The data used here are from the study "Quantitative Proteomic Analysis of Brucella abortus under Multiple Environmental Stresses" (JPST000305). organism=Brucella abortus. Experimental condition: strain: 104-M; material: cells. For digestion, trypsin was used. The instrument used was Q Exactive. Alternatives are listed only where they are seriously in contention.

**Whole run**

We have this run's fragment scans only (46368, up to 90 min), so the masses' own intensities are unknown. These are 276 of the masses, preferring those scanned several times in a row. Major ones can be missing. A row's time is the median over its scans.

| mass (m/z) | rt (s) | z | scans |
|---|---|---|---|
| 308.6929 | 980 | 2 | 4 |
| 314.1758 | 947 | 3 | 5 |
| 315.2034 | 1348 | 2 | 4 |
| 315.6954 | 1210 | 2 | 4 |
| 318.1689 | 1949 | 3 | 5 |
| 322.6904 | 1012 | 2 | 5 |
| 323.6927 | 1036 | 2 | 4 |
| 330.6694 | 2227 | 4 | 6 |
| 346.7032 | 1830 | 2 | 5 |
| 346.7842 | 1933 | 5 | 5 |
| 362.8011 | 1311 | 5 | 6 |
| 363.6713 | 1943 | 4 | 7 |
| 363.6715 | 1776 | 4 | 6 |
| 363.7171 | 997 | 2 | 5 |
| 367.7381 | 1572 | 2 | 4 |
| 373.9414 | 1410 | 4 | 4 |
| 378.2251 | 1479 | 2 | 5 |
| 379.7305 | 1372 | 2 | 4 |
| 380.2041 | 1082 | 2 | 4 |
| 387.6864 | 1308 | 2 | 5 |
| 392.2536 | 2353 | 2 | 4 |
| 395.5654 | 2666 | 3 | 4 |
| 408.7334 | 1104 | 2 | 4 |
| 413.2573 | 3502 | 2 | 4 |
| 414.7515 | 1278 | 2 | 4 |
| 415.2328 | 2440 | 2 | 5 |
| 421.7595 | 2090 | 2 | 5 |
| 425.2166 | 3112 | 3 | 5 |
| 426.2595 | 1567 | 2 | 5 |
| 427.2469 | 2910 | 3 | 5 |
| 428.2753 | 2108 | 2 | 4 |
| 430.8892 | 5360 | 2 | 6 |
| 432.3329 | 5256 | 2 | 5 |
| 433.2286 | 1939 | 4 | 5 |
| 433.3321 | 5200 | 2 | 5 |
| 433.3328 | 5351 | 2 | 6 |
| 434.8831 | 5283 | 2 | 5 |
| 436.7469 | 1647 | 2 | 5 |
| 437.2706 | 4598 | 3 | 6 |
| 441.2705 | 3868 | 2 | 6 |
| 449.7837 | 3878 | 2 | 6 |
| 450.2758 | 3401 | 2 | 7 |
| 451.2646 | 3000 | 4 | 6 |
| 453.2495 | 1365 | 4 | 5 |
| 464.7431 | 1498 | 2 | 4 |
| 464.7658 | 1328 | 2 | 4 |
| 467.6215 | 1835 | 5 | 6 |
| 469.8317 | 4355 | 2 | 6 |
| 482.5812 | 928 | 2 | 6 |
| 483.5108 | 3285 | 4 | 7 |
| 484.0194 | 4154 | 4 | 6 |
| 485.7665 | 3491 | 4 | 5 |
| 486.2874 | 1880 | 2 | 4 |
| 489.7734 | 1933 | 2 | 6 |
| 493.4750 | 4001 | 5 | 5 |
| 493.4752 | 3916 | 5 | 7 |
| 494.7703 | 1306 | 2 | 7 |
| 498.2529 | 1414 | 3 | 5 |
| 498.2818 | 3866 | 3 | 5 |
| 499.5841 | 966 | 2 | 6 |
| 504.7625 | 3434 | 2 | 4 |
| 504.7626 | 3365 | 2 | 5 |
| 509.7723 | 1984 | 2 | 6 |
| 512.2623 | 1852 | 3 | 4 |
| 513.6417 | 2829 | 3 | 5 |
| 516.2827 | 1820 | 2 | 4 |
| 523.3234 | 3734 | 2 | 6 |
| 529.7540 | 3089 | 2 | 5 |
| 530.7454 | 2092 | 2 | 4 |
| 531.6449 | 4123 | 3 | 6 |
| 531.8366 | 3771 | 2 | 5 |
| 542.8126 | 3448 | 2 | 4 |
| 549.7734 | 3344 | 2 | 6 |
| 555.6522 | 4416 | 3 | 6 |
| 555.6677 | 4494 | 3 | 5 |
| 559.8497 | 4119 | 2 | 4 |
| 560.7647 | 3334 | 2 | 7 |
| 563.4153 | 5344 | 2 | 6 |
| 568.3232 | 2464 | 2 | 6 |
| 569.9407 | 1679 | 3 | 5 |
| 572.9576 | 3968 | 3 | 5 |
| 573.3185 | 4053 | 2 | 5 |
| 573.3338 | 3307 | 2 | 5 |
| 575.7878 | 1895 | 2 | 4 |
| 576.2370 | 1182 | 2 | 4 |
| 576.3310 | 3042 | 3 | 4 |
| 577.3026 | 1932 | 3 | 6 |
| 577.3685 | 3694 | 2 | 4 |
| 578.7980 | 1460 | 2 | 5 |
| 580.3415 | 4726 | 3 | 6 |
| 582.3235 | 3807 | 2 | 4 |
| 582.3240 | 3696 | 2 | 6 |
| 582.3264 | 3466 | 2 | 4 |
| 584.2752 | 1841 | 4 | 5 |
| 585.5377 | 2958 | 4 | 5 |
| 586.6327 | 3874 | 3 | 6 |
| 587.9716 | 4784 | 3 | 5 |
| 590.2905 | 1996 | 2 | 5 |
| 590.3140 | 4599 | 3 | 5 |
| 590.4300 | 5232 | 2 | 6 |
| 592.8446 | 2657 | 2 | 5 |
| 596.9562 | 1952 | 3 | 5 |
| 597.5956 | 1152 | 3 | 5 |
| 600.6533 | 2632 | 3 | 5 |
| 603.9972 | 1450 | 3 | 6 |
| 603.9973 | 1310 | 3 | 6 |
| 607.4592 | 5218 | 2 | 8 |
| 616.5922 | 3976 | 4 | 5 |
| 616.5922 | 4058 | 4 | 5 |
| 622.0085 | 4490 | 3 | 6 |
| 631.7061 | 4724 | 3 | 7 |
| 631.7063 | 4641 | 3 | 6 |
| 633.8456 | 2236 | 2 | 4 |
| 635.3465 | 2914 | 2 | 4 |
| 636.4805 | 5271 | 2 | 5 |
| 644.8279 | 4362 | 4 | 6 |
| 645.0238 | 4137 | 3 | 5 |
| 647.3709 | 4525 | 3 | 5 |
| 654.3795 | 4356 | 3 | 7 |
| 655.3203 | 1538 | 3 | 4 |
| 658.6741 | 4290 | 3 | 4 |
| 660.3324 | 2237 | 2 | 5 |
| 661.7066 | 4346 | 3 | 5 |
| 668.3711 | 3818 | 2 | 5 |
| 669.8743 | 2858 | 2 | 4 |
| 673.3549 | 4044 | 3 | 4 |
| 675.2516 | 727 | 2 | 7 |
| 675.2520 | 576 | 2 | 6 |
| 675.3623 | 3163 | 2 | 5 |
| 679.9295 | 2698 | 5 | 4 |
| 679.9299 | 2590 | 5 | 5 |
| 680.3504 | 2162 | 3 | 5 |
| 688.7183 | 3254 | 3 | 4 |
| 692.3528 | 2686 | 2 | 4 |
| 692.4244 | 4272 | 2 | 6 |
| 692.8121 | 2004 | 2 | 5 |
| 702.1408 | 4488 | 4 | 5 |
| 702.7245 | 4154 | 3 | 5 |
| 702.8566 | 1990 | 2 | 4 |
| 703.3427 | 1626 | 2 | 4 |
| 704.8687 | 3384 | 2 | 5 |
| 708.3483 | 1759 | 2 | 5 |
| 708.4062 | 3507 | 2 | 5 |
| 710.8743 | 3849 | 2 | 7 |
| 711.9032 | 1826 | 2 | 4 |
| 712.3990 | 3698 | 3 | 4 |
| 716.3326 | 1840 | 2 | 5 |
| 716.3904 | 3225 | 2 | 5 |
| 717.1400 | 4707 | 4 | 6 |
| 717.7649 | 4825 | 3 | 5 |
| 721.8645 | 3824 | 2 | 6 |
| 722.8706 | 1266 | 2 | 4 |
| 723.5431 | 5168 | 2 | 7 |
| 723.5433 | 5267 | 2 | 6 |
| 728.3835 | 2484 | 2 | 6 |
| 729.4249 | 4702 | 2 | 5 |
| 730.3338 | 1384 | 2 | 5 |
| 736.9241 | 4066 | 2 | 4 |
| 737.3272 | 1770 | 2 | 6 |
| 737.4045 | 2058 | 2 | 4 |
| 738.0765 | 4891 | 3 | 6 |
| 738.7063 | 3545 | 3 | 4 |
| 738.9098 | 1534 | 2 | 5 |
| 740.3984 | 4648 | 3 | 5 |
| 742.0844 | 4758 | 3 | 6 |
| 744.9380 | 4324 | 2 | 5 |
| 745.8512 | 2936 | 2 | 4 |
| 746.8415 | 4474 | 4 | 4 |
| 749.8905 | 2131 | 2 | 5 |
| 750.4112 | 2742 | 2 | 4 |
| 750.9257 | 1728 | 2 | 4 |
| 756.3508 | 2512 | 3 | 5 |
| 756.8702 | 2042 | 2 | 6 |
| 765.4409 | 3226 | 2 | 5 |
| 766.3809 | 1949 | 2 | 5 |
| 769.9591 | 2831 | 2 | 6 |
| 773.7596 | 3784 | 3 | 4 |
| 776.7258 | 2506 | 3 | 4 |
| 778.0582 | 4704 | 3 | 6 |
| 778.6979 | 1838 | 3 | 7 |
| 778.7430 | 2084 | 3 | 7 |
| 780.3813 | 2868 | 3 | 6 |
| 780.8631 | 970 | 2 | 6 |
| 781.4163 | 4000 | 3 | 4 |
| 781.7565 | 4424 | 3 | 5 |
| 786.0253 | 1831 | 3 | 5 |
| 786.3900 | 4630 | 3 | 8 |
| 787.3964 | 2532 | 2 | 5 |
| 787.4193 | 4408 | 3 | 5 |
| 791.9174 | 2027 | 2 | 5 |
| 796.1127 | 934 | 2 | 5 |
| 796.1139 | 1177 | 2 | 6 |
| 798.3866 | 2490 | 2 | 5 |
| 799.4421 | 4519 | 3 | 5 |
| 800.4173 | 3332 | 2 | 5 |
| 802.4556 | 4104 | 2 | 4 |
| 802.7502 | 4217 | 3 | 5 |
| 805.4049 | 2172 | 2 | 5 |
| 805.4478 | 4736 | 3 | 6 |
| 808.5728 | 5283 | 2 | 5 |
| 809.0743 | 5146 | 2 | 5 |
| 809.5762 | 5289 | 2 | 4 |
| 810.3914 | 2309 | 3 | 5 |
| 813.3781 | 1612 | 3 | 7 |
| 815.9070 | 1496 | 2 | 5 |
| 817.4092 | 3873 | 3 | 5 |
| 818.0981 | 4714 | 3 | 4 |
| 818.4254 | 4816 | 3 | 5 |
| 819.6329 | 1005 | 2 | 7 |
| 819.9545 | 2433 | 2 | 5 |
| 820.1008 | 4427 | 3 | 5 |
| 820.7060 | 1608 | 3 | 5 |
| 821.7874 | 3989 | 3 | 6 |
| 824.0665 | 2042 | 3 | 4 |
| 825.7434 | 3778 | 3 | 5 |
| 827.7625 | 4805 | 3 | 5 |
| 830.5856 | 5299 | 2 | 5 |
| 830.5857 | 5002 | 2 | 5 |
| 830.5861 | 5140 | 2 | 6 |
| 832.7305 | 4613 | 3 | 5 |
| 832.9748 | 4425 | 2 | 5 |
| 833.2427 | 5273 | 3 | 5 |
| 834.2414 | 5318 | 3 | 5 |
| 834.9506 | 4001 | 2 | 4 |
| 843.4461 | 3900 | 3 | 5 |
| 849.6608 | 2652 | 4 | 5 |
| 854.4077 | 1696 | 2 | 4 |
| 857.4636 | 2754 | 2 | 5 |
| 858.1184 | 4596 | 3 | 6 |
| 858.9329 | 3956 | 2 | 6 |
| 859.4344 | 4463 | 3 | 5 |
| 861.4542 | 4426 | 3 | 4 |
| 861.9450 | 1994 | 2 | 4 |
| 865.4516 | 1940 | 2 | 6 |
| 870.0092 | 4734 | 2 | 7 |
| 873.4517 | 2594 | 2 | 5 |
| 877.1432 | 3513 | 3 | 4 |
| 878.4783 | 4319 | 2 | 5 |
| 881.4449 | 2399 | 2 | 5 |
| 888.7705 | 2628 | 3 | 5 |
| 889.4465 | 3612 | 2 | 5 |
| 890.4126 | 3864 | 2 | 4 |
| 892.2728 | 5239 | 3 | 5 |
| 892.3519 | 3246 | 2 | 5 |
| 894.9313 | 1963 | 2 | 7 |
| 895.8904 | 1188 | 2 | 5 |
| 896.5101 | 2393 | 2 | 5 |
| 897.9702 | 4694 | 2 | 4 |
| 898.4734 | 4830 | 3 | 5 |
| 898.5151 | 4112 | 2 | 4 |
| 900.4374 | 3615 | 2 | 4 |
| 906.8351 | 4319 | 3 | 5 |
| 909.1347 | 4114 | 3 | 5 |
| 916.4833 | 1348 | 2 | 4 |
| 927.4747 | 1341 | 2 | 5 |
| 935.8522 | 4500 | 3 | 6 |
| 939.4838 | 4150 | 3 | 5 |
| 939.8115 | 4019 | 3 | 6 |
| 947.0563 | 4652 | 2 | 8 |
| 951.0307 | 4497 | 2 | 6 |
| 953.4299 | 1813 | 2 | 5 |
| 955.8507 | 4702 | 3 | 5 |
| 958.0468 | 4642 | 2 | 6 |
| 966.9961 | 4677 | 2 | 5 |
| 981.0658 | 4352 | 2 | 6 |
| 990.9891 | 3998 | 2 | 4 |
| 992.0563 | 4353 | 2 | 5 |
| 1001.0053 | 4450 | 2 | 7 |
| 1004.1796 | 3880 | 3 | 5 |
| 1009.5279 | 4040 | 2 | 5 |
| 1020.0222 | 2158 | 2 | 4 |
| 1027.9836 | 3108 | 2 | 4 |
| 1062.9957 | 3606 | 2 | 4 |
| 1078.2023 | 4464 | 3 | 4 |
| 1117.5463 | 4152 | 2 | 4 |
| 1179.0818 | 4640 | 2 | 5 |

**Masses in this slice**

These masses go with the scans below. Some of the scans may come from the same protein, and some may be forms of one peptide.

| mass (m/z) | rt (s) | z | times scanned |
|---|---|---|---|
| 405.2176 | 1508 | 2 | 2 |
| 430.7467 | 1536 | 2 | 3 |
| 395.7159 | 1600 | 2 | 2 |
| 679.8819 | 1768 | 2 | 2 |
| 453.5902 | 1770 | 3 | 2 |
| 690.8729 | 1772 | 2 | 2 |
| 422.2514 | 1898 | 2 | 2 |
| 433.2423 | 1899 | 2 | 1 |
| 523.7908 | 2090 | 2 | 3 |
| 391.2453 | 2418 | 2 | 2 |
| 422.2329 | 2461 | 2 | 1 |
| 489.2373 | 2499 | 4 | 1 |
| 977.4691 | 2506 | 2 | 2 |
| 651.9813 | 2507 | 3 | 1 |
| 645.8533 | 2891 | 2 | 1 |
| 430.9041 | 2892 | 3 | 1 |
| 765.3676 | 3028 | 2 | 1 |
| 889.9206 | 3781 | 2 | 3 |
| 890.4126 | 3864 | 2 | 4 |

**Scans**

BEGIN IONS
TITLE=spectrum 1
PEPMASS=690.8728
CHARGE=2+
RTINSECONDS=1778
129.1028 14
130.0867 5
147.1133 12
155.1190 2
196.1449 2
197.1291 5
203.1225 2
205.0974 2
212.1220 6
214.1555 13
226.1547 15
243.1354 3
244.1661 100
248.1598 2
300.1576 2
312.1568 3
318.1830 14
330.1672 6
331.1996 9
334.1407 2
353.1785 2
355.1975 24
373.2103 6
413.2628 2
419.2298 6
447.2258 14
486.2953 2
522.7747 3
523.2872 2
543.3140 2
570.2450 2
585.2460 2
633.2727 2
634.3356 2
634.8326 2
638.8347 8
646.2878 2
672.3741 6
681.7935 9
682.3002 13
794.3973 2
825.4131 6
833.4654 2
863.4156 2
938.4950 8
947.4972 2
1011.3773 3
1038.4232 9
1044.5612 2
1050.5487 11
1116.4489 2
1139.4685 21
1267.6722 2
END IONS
Putative peptide: ISEILTDGAKPSK with a sodium ion in place of a proton (+21.982 Da) (unlocalised)
Estimated confidence: 90%
Peak assignments:
129.1028 → y1-H2O
147.1133 → y1
1050.5487 → b10
331.1996 → y3
938.4950 → y9
825.4131 → y8
330.1672 → b3
130.0867 → y1-NH3
312.1568 → b3-H2O
794.3973 → b7
1267.6722 → y12
634.8326 → y12++ isotope
634.3356 → y12++

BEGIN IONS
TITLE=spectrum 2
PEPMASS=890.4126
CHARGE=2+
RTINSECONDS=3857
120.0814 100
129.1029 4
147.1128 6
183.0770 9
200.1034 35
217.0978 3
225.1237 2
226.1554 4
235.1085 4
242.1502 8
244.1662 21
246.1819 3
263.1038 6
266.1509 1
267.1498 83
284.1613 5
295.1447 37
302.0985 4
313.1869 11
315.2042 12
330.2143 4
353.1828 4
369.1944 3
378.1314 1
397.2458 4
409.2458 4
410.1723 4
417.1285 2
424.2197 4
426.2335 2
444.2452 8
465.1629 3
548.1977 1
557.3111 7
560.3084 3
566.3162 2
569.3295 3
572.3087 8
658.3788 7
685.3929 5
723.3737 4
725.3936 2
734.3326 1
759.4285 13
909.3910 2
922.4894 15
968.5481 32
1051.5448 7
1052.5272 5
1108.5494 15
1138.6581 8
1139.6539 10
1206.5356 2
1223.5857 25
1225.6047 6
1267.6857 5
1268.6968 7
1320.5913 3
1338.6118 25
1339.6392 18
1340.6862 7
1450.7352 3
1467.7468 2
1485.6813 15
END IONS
Putative peptide: FFFDN(+0.98)GEYTTLEAPK
Estimated confidence: 99%
Peak assignments:
120.0814 → immonium F
267.1498 → a2
295.1447 → b2
1338.6118 → y12
1223.5857 → y11
244.1662 → y2
922.4894 → y8
1485.6813 → y13
1108.5494 → y10
759.4285 → y7
315.2042 → y3
444.2452 → y4
658.3788 → y6
1051.5448 → y9
147.1128 → y1
263.1038 → int. FD
235.1085 → int. FD-CO
410.1723 → int. FFD
129.1029 → y1-H2O
302.0985 → int. N(+0.98)GE
226.1554 → y2-H2O
1320.5913 → y12-H2O
465.1629 → int. N(+0.98)GEY
417.1285 → int. DN(+0.98)GE
426.2335 → y4-H2O
378.1314 → int. FDN(+0.98)
734.3326 → y13-H2O++

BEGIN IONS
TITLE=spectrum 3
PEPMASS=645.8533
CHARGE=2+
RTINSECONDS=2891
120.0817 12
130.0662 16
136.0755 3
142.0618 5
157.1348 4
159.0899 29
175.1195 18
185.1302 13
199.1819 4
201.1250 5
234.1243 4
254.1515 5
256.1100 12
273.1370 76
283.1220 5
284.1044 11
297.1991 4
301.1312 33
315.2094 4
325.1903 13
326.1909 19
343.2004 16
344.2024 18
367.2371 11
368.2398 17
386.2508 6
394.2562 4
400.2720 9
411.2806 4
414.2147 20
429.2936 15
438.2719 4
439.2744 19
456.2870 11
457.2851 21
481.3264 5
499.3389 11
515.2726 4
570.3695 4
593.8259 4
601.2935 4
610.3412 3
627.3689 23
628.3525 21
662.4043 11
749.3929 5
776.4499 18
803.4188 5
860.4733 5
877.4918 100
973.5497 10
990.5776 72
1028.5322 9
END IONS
Putative peptide: NWITNYVRPK
Estimated confidence: 99%
Peak assignments:
877.4918 → y7
273.1370 → a2
990.5776 → y8
301.1312 → b2
159.0899 → immonium W
414.2147 → b3
776.4499 → y6
284.1044 → b2-NH3
499.3389 → y4
662.4043 → y5
973.5497 → y8-NH3
400.2720 → y3
860.4733 → y7-NH3
283.1220 → b2-H2O
481.3264 → y4-H2O
515.2726 → b8-H2O++
136.0755 → immonium Y

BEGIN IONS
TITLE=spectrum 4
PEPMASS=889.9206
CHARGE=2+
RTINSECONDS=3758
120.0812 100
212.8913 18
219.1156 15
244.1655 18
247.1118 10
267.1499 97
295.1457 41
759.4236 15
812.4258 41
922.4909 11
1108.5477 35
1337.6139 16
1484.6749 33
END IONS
Compared with scan 2, this peptide measures about 0.98 Da lighter. Recurring here: scan 2's b2, y2, y7, y8 and y10. Moved by the same mass: that scan's y12 to 1337.6139, y13 to 1484.6749.
Putative peptide: FFFDNGEYTTLEAPK
Estimated confidence: 90%
Peak assignments:
120.0812 → immonium F
267.1499 → a2
295.1457 → b2
1108.5477 → y10
1484.6749 → y13
244.1655 → y2
1337.6139 → y12
759.4236 → y7
922.4909 → y8

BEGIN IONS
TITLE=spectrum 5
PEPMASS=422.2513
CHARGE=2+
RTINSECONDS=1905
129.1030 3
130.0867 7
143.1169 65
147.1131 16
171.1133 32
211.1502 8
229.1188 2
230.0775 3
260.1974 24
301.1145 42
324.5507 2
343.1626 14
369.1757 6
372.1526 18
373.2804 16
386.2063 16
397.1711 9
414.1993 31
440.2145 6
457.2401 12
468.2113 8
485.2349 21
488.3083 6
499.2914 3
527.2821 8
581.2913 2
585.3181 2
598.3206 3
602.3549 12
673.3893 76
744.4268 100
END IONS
Putative peptide: VAANDLIK
Estimated confidence: 99%
Peak assignments:
744.4268 → y7
673.3893 → y6
143.1169 → a2
301.1145 → int. AND
171.1133 → b2
414.1993 → int. ANDL
260.1974 → y2
372.1526 → int. AAND
373.2804 → y3
147.1131 → y1
343.1626 → int. NDL
602.3549 → y5
130.0867 → y1-NH3
488.3083 → y4
129.1030 → y1-H2O
230.0775 → int. ND
229.1188 → int. DL

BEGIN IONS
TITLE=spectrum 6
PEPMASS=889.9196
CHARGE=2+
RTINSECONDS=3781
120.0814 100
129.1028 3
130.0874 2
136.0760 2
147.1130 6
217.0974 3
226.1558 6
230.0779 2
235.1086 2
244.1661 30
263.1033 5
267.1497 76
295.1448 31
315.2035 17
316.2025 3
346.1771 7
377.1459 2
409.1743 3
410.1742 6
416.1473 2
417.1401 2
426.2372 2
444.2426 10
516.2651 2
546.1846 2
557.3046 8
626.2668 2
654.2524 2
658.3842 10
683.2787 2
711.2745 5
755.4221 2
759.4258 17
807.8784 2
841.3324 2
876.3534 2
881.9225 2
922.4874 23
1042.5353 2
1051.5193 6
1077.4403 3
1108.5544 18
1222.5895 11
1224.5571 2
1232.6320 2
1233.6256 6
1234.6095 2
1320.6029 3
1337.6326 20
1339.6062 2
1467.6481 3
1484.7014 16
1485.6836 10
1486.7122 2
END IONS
Same precursor as scan 4 and at about the same time. Recurring here: scan 4's b2, y2, y7, y8, y10, y12 and y13.
Putative peptide: FFFDNGEYTTLEAPK
Estimated confidence: 99%
Peak assignments:
120.0814 → immonium F
267.1497 → a2
295.1448 → b2
244.1661 → y2
922.4874 → y8
1337.6326 → y12
1108.5544 → y10
315.2035 → y3
759.4258 → y7
1484.7014 → y13
1222.5895 → y11
658.3842 → y6
444.2426 → y4
1051.5193 → y9
410.1742 → int. FFD
226.1558 → y2-H2O
147.1130 → y1
711.2745 → b6-NH3
263.1033 → int. FD
1320.6029 → y12-NH3
1467.6481 → y13-NH3
129.1028 → y1-H2O
230.0779 → int. DN
426.2372 → y4-H2O
235.1086 → int. FD-CO
377.1459 → int. FDN
807.8784 → y14-NH3++
136.0760 → immonium Y
654.2524 → b5-NH3
130.0874 → y1-NH3

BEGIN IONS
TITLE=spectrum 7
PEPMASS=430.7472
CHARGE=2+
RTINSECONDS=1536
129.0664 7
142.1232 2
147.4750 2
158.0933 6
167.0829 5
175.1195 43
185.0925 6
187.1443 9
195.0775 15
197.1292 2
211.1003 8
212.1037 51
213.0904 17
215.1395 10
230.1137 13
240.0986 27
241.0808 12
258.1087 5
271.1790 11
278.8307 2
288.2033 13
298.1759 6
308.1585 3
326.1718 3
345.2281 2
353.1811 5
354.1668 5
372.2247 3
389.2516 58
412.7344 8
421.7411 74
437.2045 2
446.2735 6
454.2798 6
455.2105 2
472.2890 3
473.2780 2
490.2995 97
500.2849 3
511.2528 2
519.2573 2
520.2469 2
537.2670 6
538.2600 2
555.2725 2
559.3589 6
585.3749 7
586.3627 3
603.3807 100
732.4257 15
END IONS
Putative peptide: QELTTIR
Estimated confidence: 99%
Peak assignments:
603.3807 → y5
490.2995 → y4
421.7411 → precursor-H2O++
389.2516 → y3
175.1195 → y1
240.0986 → b2-H2O
732.4257 → y6
230.1137 → a2
288.2033 → y2
241.0808 → b2-NH3
271.1790 → y2-NH3
215.1395 → int. LT
187.1443 → int. LT-CO
585.3749 → y5-H2O
158.0933 → y1-NH3
353.1811 → b3-H2O
258.1087 → b2
354.1668 → b3-NH3
372.2247 → y3-NH3
472.2890 → y4-H2O
555.2725 → b5-H2O
197.1292 → int. LT-H2O
455.2105 → b4-NH3

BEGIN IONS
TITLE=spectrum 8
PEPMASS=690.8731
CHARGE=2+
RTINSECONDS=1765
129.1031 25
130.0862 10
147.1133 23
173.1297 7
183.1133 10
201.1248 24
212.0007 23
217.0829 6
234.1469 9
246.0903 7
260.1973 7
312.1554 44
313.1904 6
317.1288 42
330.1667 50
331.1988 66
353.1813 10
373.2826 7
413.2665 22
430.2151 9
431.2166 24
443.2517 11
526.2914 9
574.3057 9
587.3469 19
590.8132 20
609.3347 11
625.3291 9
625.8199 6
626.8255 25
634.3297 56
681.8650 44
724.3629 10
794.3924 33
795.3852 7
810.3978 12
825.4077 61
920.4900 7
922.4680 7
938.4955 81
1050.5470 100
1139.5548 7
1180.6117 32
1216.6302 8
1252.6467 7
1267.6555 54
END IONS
Same precursor as scan 1 and at about the same time. The peaks in common include scan 1's b7, b10, y1, y3, y8, y9, y12 and y12++.
Putative peptide: ISEILTDGAKPSK + a sodium ion in place of a proton (+21.982 Da) (site open)
Estimated confidence: 90%
Peak assignments:
1050.5470 → b10
938.4955 → y9
331.1988 → y3
825.4077 → y8
634.3297 → y12++
1267.6555 → y12
330.1667 → b3
681.8650 → precursor-H2O++
312.1554 → b3-H2O
794.3924 → b7
1180.6117 → y11
129.1031 → y1-H2O
201.1248 → b2
147.1133 → y1
590.8132 → y11++
587.3469 → y6
443.2517 → b4
183.1133 → b2-H2O
130.0862 → y1-NH3
724.3629 → y7
526.2914 → y10++
625.3291 → y12-H2O++
574.3057 → b11++
234.1469 → y2
1216.6302 → b12-H2O
920.4900 → y9-H2O
173.1297 → a2
217.0829 → int. SE
313.1904 → y3-H2O
625.8199 → y12-NH3++

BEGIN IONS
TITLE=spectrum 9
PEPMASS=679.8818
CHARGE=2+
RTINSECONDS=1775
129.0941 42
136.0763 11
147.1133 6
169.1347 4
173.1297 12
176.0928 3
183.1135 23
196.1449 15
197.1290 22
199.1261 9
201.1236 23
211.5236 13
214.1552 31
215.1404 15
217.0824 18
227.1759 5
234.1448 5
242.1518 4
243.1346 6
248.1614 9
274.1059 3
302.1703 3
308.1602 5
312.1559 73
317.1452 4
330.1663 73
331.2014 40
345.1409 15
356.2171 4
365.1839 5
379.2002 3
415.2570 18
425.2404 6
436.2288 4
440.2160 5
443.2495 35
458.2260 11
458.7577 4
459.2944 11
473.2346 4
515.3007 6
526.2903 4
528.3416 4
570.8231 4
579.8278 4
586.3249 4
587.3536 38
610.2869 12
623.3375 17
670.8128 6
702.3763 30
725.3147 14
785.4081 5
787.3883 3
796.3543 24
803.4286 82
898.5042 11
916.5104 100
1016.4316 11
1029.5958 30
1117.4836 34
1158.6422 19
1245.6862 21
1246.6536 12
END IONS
Compared with scan 1, this peptide measures about 21.98 Da lighter. The peaks in common include scan 1's b3, y1 and y3. Shifted by that mass, divided by the ion's charge: scan 1's y8 to 803.4286, y9 to 916.5104, y12 to 1245.6862, y12++ to 623.3375.
Putative peptide: ISEILTDGAKPSK
Estimated confidence: 99%
Peak assignments:
916.5104 → y9
803.4286 → y8
312.1559 → b3-H2O
330.1663 → b3
331.2014 → y3
587.3536 → y6
443.2495 → b4
1029.5958 → y10
702.3763 → y7
201.1236 → b2
183.1135 → b2-H2O
197.1290 → int. LT-H2O
1245.6862 → y12
1158.6422 → y11
217.0824 → int. SE
415.2570 → a4
623.3375 → y12++
345.1409 → int. TDGA
215.1404 → int. LT
173.1297 → a2
898.5042 → y9-H2O
459.2944 → y4
243.1346 → int. EI
147.1133 → y1
425.2404 → b4-H2O
515.3007 → y10++
234.1448 → y2
227.1759 → int. IL
785.4081 → y8-H2O
458.7577 → y9++
579.8278 → y11++
570.8231 → y11-H2O++
356.2171 → int. EIL
302.1703 → a3
274.1059 → int. TDG
Probable second peptide in the scan: QITGYADSSGMTK (2+), giving b2 242.1518, y2 248.1614, y3 379.2002, y6 610.2869, y7 725.3147, y8 796.3543, y10 1016.4316, y11 1117.4836

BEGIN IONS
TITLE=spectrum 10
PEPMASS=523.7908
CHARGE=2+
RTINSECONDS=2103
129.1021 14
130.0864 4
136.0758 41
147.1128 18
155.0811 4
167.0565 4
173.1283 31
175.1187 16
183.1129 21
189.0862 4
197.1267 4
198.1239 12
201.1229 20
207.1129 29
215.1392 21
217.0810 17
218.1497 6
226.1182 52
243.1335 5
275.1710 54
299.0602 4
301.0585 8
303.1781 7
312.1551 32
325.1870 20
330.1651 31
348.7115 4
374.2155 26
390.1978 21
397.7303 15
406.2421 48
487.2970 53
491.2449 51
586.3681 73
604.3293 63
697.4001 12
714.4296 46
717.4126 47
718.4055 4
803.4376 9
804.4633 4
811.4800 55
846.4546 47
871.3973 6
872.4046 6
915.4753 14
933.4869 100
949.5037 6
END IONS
Relative to scan 9, the neutral mass is about 312.18 Da lighter. The peaks in common include that scan's b2, b3 and y1. Moved by the same mass: that scan's y6 to 275.1710 (y3 here), y7 to 390.1978 (y4 here), y8 to 491.2449 (y5 here), y9 to 604.3293 (y6 here), y10 to 717.4126 (y7 here).
Putative peptide: ISEILTDGAK
Estimated confidence: 99%
Peak assignments:
933.4869 → y9
604.3293 → y6
275.1710 → y3
491.2449 → y5
717.4126 → y7
846.4546 → y8
312.1551 → b3-H2O
330.1651 → b3
173.1283 → a2
183.1129 → b2-H2O
390.1978 → y4
215.1392 → int. LT
201.1229 → b2
147.1128 → y1
217.0810 → int. SE
129.1021 → y1-H2O
915.4753 → y9-H2O
218.1497 → y2
243.1335 → int. EI
189.0862 → int. SE-CO
130.0864 → y1-NH3
197.1267 → int. LT-H2O

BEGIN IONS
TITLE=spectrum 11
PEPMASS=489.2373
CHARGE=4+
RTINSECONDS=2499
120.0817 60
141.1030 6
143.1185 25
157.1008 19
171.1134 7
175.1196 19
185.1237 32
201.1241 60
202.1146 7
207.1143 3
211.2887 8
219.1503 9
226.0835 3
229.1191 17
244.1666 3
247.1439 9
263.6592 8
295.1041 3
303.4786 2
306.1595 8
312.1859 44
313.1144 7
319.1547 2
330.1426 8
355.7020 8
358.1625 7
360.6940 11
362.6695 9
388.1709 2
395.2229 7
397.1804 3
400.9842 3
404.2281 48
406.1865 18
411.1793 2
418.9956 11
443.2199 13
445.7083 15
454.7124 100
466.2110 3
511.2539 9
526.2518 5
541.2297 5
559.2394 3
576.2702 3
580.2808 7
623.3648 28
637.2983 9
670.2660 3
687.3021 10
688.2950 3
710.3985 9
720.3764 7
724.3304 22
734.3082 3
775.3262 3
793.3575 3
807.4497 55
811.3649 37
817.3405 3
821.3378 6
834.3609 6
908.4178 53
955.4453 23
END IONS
Putative peptide: DLESNQFVIPSSGHHMR
Estimated confidence: 99%
Peak assignments:
454.7124 → y8++
120.0817 → immonium F
201.1241 → a2
908.4178 → y8
811.3649 → y7
724.3304 → y6
175.1196 → y1
406.1865 → y7++
229.1191 → b2
445.7083 → y8-H2O++
443.2199 → y3
687.3021 → b6
511.2539 → y9++
247.1439 → int. FV
637.2983 → y5
219.1503 → int. FV-CO
362.6695 → y6++
306.1595 → y2
330.1426 → int. SNQ
358.1625 → b3
580.2808 → y4
834.3609 → b7
541.2297 → b5-H2O
793.3575 → y7-H2O
670.2660 → b6-NH3
397.1804 → y7-H2O++
559.2394 → b5
817.3405 → b7-NH3
319.1547 → y5++
303.4786 → y8+++

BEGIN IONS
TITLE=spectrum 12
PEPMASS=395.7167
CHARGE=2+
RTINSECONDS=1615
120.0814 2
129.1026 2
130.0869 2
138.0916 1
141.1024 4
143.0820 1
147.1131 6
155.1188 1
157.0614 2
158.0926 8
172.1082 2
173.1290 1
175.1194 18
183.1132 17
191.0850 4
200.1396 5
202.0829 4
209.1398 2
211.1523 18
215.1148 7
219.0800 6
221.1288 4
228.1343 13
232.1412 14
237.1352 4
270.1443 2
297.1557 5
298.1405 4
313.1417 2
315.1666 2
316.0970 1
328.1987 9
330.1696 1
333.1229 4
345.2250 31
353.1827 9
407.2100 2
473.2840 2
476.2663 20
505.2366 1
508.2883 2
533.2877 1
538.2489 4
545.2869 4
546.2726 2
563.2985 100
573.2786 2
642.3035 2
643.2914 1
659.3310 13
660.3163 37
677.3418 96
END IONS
Putative peptide: INSMLGR
Estimated confidence: 99%
Peak assignments:
563.2985 → y5
677.3418 → y6
660.3163 → y6-NH3
345.2250 → y3
476.2663 → y4
175.1194 → y1
232.1412 → y2
659.3310 → y6-H2O
228.1343 → b2
328.1987 → y3-NH3
158.0926 → y1-NH3
215.1148 → y2-NH3
219.0800 → int. SM
297.1557 → b3-H2O
200.1396 → a2
545.2869 → y5-H2O
202.0829 → int. NS
333.1229 → int. NSM
191.0850 → int. SM-CO
298.1405 → b3-NH3
546.2726 → y5-NH3
315.1666 → b3
330.1696 → y6-H2O++

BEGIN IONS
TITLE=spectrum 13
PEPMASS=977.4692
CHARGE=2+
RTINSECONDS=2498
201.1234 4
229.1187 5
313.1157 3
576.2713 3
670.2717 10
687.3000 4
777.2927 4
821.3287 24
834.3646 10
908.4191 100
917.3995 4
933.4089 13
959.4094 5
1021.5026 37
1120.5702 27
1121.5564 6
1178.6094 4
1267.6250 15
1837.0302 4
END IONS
Same neutral mass as scan 11, in a different charge state and at about the same time. Recurring here: scan 11's b2, b6, b7 and y8.
Putative peptide: DLESNQFVIPSSGHHMR
Estimated confidence: 90%
Peak assignments:
908.4191 → y8
1021.5026 → y9
1120.5702 → y10
834.3646 → b7
670.2717 → b6-NH3
229.1187 → b2
687.3000 → b6
201.1234 → a2

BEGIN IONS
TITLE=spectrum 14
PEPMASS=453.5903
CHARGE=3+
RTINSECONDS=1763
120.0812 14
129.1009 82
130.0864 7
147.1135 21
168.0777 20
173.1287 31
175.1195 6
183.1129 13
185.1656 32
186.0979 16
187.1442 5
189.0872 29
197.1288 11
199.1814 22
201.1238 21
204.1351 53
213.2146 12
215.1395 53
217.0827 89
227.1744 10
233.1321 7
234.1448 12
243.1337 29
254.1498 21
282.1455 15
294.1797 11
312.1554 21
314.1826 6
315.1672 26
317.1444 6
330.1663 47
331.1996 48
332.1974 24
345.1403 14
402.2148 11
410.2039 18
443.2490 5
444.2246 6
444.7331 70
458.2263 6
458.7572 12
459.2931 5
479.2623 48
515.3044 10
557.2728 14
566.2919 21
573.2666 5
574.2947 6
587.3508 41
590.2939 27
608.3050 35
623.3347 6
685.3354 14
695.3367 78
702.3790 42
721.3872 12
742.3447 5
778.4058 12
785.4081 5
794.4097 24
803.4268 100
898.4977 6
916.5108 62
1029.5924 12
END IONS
The same neutral mass as scan 9, in a different charge state and at about the same time. Recurring here: scan 9's y6, y7, y8, y9, y9++, y10, y10++ and y12++.
Putative peptide: ISEILTDGAKPSK
Estimated confidence: 99%
Peak assignments:
803.4268 → y8
129.1009 → y1-H2O
916.5108 → y9
331.1996 → y3
330.1663 → b3
702.3790 → y7
587.3508 → y6
173.1287 → a2
201.1238 → b2
147.1135 → y1
312.1554 → b3-H2O
345.1403 → int. TDGA
183.1129 → b2-H2O
1029.5924 → y10
234.1448 → y2
458.7572 → y9++
294.1797 → y6++
402.2148 → y8++
515.3044 → y10++
130.0864 → y1-NH3
898.4977 → y9-H2O
623.3347 → y12++
459.2931 → y4
785.4081 → y8-H2O
443.2490 → b4

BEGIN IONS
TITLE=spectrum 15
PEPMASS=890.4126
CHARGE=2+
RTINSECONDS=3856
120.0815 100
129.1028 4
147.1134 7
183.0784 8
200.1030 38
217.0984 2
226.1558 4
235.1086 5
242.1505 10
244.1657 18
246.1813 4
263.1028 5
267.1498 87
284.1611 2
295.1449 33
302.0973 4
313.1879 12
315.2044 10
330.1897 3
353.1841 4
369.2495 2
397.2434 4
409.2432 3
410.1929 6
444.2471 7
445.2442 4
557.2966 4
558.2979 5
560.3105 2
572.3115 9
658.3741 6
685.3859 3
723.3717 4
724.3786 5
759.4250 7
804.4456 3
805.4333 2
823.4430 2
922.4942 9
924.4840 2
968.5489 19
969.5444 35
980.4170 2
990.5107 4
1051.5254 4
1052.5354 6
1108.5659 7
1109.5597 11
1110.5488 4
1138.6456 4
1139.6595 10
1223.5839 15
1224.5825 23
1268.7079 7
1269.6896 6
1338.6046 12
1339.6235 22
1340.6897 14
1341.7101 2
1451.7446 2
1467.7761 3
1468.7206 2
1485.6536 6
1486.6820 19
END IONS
The same precursor as scan 2 and at about the same time. The peaks in common include scan 2's y6, y7, y8, y9, y10, y11, y12 and y13.
Putative peptide: FFFDN(+0.98)GEYTTLEAPK
Estimated confidence: 99%
Peak assignments:
120.0815 → immonium F
267.1498 → a2
295.1449 → b2
244.1657 → y2
1223.5839 → y11
1338.6046 → y12
315.2044 → y3
922.4942 → y8
759.4250 → y7
147.1134 → y1
444.2471 → y4
1108.5659 → y10
658.3741 → y6
1485.6536 → y13
235.1086 → int. FD-CO
263.1028 → int. FD
1051.5254 → y9
129.1028 → y1-H2O
302.0973 → int. N(+0.98)GE
226.1558 → y2-H2O

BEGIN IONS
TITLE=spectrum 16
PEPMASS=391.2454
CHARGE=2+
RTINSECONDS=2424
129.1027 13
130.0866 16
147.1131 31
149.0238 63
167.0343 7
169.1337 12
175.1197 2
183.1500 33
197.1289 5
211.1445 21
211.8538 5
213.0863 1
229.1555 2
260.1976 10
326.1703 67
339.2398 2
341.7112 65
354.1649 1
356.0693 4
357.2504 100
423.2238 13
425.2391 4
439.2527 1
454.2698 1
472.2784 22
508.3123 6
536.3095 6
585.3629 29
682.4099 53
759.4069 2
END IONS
Putative peptide: VPLDPLK
Estimated confidence: 99%
Peak assignments:
357.2504 → y3
326.1703 → int. PLD
341.7112 → y6++
682.4099 → y6
183.1500 → int. PL-CO
147.1131 → y1
585.3629 → y5
472.2784 → y4
211.1445 → int. PL
130.0866 → y1-NH3
423.2238 → int. PLDP
129.1027 → y1-H2O
169.1337 → a2
260.1976 → y2
536.3095 → int. PLDPL
197.1289 → b2
425.2391 → b4
339.2398 → y3-H2O
213.0863 → int. DP
439.2527 → int. LDPL
454.2698 → y4-H2O

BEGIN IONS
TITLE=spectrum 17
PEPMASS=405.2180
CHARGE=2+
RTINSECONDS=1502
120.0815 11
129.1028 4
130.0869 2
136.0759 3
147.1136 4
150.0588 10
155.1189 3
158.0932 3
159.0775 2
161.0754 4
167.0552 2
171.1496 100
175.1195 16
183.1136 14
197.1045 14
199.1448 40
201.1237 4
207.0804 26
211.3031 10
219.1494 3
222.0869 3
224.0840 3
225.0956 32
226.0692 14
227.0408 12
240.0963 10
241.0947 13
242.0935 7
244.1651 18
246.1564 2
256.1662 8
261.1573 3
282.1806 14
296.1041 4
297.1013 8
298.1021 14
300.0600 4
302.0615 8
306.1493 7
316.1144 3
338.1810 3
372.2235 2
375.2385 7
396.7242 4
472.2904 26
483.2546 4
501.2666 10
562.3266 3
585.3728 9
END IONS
Putative peptide: none found

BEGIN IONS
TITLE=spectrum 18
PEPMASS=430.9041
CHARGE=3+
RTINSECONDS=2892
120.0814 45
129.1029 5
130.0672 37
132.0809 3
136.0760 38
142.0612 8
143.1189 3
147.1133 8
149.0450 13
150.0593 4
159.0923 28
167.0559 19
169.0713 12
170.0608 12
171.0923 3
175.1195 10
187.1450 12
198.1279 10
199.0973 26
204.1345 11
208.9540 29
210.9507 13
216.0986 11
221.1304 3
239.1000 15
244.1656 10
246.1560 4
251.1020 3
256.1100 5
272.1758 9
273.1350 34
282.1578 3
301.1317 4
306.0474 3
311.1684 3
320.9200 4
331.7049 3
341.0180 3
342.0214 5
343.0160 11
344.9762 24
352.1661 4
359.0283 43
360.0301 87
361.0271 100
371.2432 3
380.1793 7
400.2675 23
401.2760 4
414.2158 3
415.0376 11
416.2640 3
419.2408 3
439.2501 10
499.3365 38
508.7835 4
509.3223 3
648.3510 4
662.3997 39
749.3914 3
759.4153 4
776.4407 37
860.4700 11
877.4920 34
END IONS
Same neutral mass as scan 3, at another charge and at about the same time. The peaks in common include scan 3's b2, b3, y3, y4, y5, y6 and y7.
Putative peptide: NWITNYVRPK
Estimated confidence: 99%
Peak assignments:
662.3997 → y5
136.0760 → immonium Y
499.3365 → y4
776.4407 → y6
877.4920 → y7
273.1350 → a2
159.0923 → immonium W
400.2675 → y3
860.4700 → y7-NH3
439.2501 → y7++
244.1656 → y2
147.1133 → y1
129.1029 → y1-H2O
301.1317 → b2
759.4153 → y6-NH3
419.2408 → int. YVR
331.7049 → y5++
414.2158 → b3

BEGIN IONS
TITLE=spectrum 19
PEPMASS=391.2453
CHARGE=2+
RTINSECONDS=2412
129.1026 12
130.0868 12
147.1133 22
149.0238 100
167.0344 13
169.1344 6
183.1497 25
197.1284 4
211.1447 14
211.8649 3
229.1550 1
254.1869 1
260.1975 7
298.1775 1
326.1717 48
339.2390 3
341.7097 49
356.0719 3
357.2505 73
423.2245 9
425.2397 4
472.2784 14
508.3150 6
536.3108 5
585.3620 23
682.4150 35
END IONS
Same precursor as scan 16 and at about the same time. The peaks in common include that scan's b4, y1, y2, y3, y4, y5, y6 and y6++.
Putative peptide: VPLDPLK
Estimated confidence: 99%
Peak assignments:
357.2505 → y3
341.7097 → y6++
326.1717 → int. PLD
682.4150 → y6
183.1497 → int. PL-CO
585.3620 → y5
147.1133 → y1
211.1447 → int. PL
472.2784 → y4
129.1026 → y1-H2O
130.0868 → y1-NH3
423.2245 → int. PLDP
260.1975 → y2
169.1344 → a2
536.3108 → int. PLDPL
425.2397 → b4
197.1284 → b2
339.2390 → y3-H2O

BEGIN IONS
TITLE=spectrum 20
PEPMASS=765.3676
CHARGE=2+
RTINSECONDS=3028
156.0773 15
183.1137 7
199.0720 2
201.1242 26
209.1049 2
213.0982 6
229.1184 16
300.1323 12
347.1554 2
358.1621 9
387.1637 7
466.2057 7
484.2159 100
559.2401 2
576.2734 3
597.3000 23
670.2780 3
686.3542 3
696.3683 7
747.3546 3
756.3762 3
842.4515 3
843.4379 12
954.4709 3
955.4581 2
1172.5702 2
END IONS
Compared with scan 11, this peptide measures about 424.20 Da lighter. Shared peaks include scan 11's b2, b3 and b5. Moved by the same mass: scan 11's y4 to 156.0773 (y1 here), y5 to 213.0982 (y2 here), y6 to 300.1323 (y3 here), y7 to 387.1637 (y4 here), y8 to 484.2159 (y5 here).
Putative peptide: DLESNQFVIPSSGH
Estimated confidence: 99%
Peak assignments:
484.2159 → y5
201.1242 → a2
597.3000 → y6
229.1184 → b2
156.0773 → y1
300.1323 → y3
843.4379 → y8
358.1621 → b3
387.1637 → y4
696.3683 → y7
466.2057 → y5-H2O
213.0982 → y2
954.4709 → y9-NH3
559.2401 → b5
1172.5702 → y11

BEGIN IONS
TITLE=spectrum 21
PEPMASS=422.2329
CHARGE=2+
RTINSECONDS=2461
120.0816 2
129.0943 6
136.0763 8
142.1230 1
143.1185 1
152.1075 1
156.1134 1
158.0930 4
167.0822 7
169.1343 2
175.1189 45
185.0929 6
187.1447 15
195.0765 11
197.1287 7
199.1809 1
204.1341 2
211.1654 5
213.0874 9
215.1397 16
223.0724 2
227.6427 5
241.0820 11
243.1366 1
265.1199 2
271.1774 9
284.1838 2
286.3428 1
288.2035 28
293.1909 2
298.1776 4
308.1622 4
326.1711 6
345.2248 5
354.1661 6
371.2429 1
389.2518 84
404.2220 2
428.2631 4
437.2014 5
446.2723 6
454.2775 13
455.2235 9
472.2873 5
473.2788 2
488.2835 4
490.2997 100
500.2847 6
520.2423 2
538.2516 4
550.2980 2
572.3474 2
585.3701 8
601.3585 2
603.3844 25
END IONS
Against scan 7, the neutral mass is about 17.03 Da lighter. Shared peaks include scan 7's y1, y2, y3, y4 and y5. Moved by the same mass: scan 7's b2 to 241.0820.
Putative peptide: (-17.03)-QELTTIR
Estimated confidence: 99%
Peak assignments:
490.2997 → y4
389.2518 → y3
175.1189 → y1
288.2035 → y2
603.3844 → y5
215.1397 → int. LT
187.1447 → int. LT-CO
241.0820 → b2
213.0874 → a2
271.1774 → y2-NH3
585.3701 → y5-H2O
197.1287 → int. LT-H2O
354.1661 → b3
326.1711 → a3
437.2014 → b4-H2O
472.2873 → y4-H2O
158.0930 → y1-NH3
538.2516 → b5-H2O
293.1909 → y5-H2O++
223.0724 → b2-H2O
371.2429 → y3-H2O
243.1366 → int. EL

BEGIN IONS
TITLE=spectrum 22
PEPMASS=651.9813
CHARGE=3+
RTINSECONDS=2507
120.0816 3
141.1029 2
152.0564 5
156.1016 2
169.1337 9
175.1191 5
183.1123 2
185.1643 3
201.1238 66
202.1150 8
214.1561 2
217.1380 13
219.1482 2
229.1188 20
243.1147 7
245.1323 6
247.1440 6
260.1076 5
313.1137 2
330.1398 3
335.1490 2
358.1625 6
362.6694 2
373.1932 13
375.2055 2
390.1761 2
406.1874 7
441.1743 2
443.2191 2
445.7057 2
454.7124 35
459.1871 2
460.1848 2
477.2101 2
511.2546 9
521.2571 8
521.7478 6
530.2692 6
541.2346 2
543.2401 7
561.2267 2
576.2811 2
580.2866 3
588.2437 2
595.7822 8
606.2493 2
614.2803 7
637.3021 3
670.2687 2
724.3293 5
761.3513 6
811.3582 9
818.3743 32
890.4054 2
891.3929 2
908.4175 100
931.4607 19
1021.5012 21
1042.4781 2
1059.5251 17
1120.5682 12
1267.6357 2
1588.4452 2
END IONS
The same neutral mass as scan 13, in a different charge state and at about the same time. The peaks in common include that scan's b2, y8, y9 and y10.
Putative peptide: DLESNQFVIPSSGHHMR
Estimated confidence: 99%
Peak assignments:
908.4175 → y8
201.1238 → a2
454.7124 → y8++
1021.5012 → y9
229.1188 → b2
1120.5682 → y10
811.3582 → y7
511.2546 → y9++
406.1874 → y7++
358.1625 → b3
247.1440 → int. FV
724.3293 → y6
175.1191 → y1
120.0816 → immonium F
330.1398 → int. SNQ
637.3021 → y5
445.7057 → y8-H2O++
1267.6357 → y11
890.4054 → b16++
443.2191 → y3
891.3929 → y8-NH3
390.1761 → int. NQF
362.6694 → y6++
477.2101 → int. SNQF
670.2687 → b6-NH3
459.1871 → int. ESNQ
219.1482 → int. FV-CO
375.2055 → int. QFV
Probable second peptide in the scan: IMQLGFAHAC(+57.02)R (2+), giving b2 245.1323, y2 335.1490, b3 373.1932, y5 614.2803, y6 761.3513, y7 818.3743, y8 931.4607

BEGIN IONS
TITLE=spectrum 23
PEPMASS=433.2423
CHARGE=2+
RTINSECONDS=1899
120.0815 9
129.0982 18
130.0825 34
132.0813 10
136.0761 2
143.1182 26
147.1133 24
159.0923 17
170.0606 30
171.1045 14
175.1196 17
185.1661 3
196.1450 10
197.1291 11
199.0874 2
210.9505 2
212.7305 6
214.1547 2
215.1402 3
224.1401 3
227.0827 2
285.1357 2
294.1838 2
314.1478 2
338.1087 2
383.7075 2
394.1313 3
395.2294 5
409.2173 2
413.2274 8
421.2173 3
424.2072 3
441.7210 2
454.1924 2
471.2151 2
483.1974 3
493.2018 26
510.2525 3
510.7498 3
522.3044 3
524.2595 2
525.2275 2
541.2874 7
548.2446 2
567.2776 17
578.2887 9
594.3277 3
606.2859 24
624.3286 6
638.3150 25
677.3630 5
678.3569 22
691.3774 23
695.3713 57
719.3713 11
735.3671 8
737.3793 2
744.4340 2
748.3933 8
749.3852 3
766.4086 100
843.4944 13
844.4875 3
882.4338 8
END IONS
Relative to scan 5, the neutral mass is about 21.98 Da heavier. Shared peaks include scan 5's y1. Moved by the same mass: scan 5's y5 to 624.3286, y6 to 695.3713, y7 to 766.4086.
Putative peptide: VAANDLIK with a sodium ion in place of a proton (+21.982 Da); the site is not settled
Estimated confidence: 90%
Peak assignments:
766.4086 → y7
695.3713 → y6
143.1182 → a2
493.2018 → b5
606.2859 → b6
147.1133 → y1
691.3774 → a7
719.3713 → b7
578.2887 → a6
748.3933 → y7-H2O
624.3286 → y5
677.3630 → y6-H2O
224.1401 → b3-H2O
749.3852 → y7-NH3
394.1313 → int. AAND(+21.98)
383.7075 → y7++
214.1547 → a3

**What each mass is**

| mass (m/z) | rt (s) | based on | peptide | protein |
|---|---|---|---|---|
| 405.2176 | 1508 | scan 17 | unknown | - |
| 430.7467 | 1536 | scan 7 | QELTTIR | rplU |
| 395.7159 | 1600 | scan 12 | INSMLGR | accD |
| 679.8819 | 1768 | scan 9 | ISEILTDGAKPSK | rplU |
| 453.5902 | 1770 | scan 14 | ISEILTDGAKPSK | rplU |
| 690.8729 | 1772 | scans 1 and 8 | ISEILTDGAKPSK + a sodium ion in place of a proton (+21.982 Da) (site open) | rplU |
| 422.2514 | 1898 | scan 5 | VAANDLIK | rplU |
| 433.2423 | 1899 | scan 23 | VAANDLIK, carrying a sodium ion in place of a proton (+21.982 Da) at an undetermined site | rplU |
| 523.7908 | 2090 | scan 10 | ISEILTDGAK | rplU |
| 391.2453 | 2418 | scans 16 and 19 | VPLDPLK | accD |
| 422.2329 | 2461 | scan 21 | (-17.03)-QELTTIR | rplU |
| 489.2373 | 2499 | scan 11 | DLESNQFVIPSSGHHMR | accD |
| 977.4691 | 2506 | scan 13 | DLESNQFVIPSSGHHMR | accD |
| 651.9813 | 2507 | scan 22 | DLESNQFVIPSSGHHMR | accD |
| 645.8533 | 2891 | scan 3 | NWITNYVRPK | accD |
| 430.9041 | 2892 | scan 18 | NWITNYVRPK | accD |
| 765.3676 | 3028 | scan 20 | DLESNQFVIPSSGH | accD |
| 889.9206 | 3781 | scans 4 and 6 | FFFDNGEYTTLEAPK | accD |
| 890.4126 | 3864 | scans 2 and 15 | FFFDN(+0.98)GEYTTLEAPK | accD |

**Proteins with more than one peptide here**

- Scans 1, 5, 7, 8, 9, 10, 14, 21 and 23: 4 peptides of Large ribosomal subunit protein bL21 (rplU, Q8VW57). These scans cover residues 14-21 and 87-106 of its 142 residues.
- Scans 2, 3, 4, 6, 11, 12, 13, 15, 16, 18, 19, 20 and 22: 6 peptides of Acetyl-coenzyme A carboxylase carboxyl transferase subunit beta (accD, Q57AF3). These scans cover residues 2-18, 40-56 and 65-86 of its 301 residues.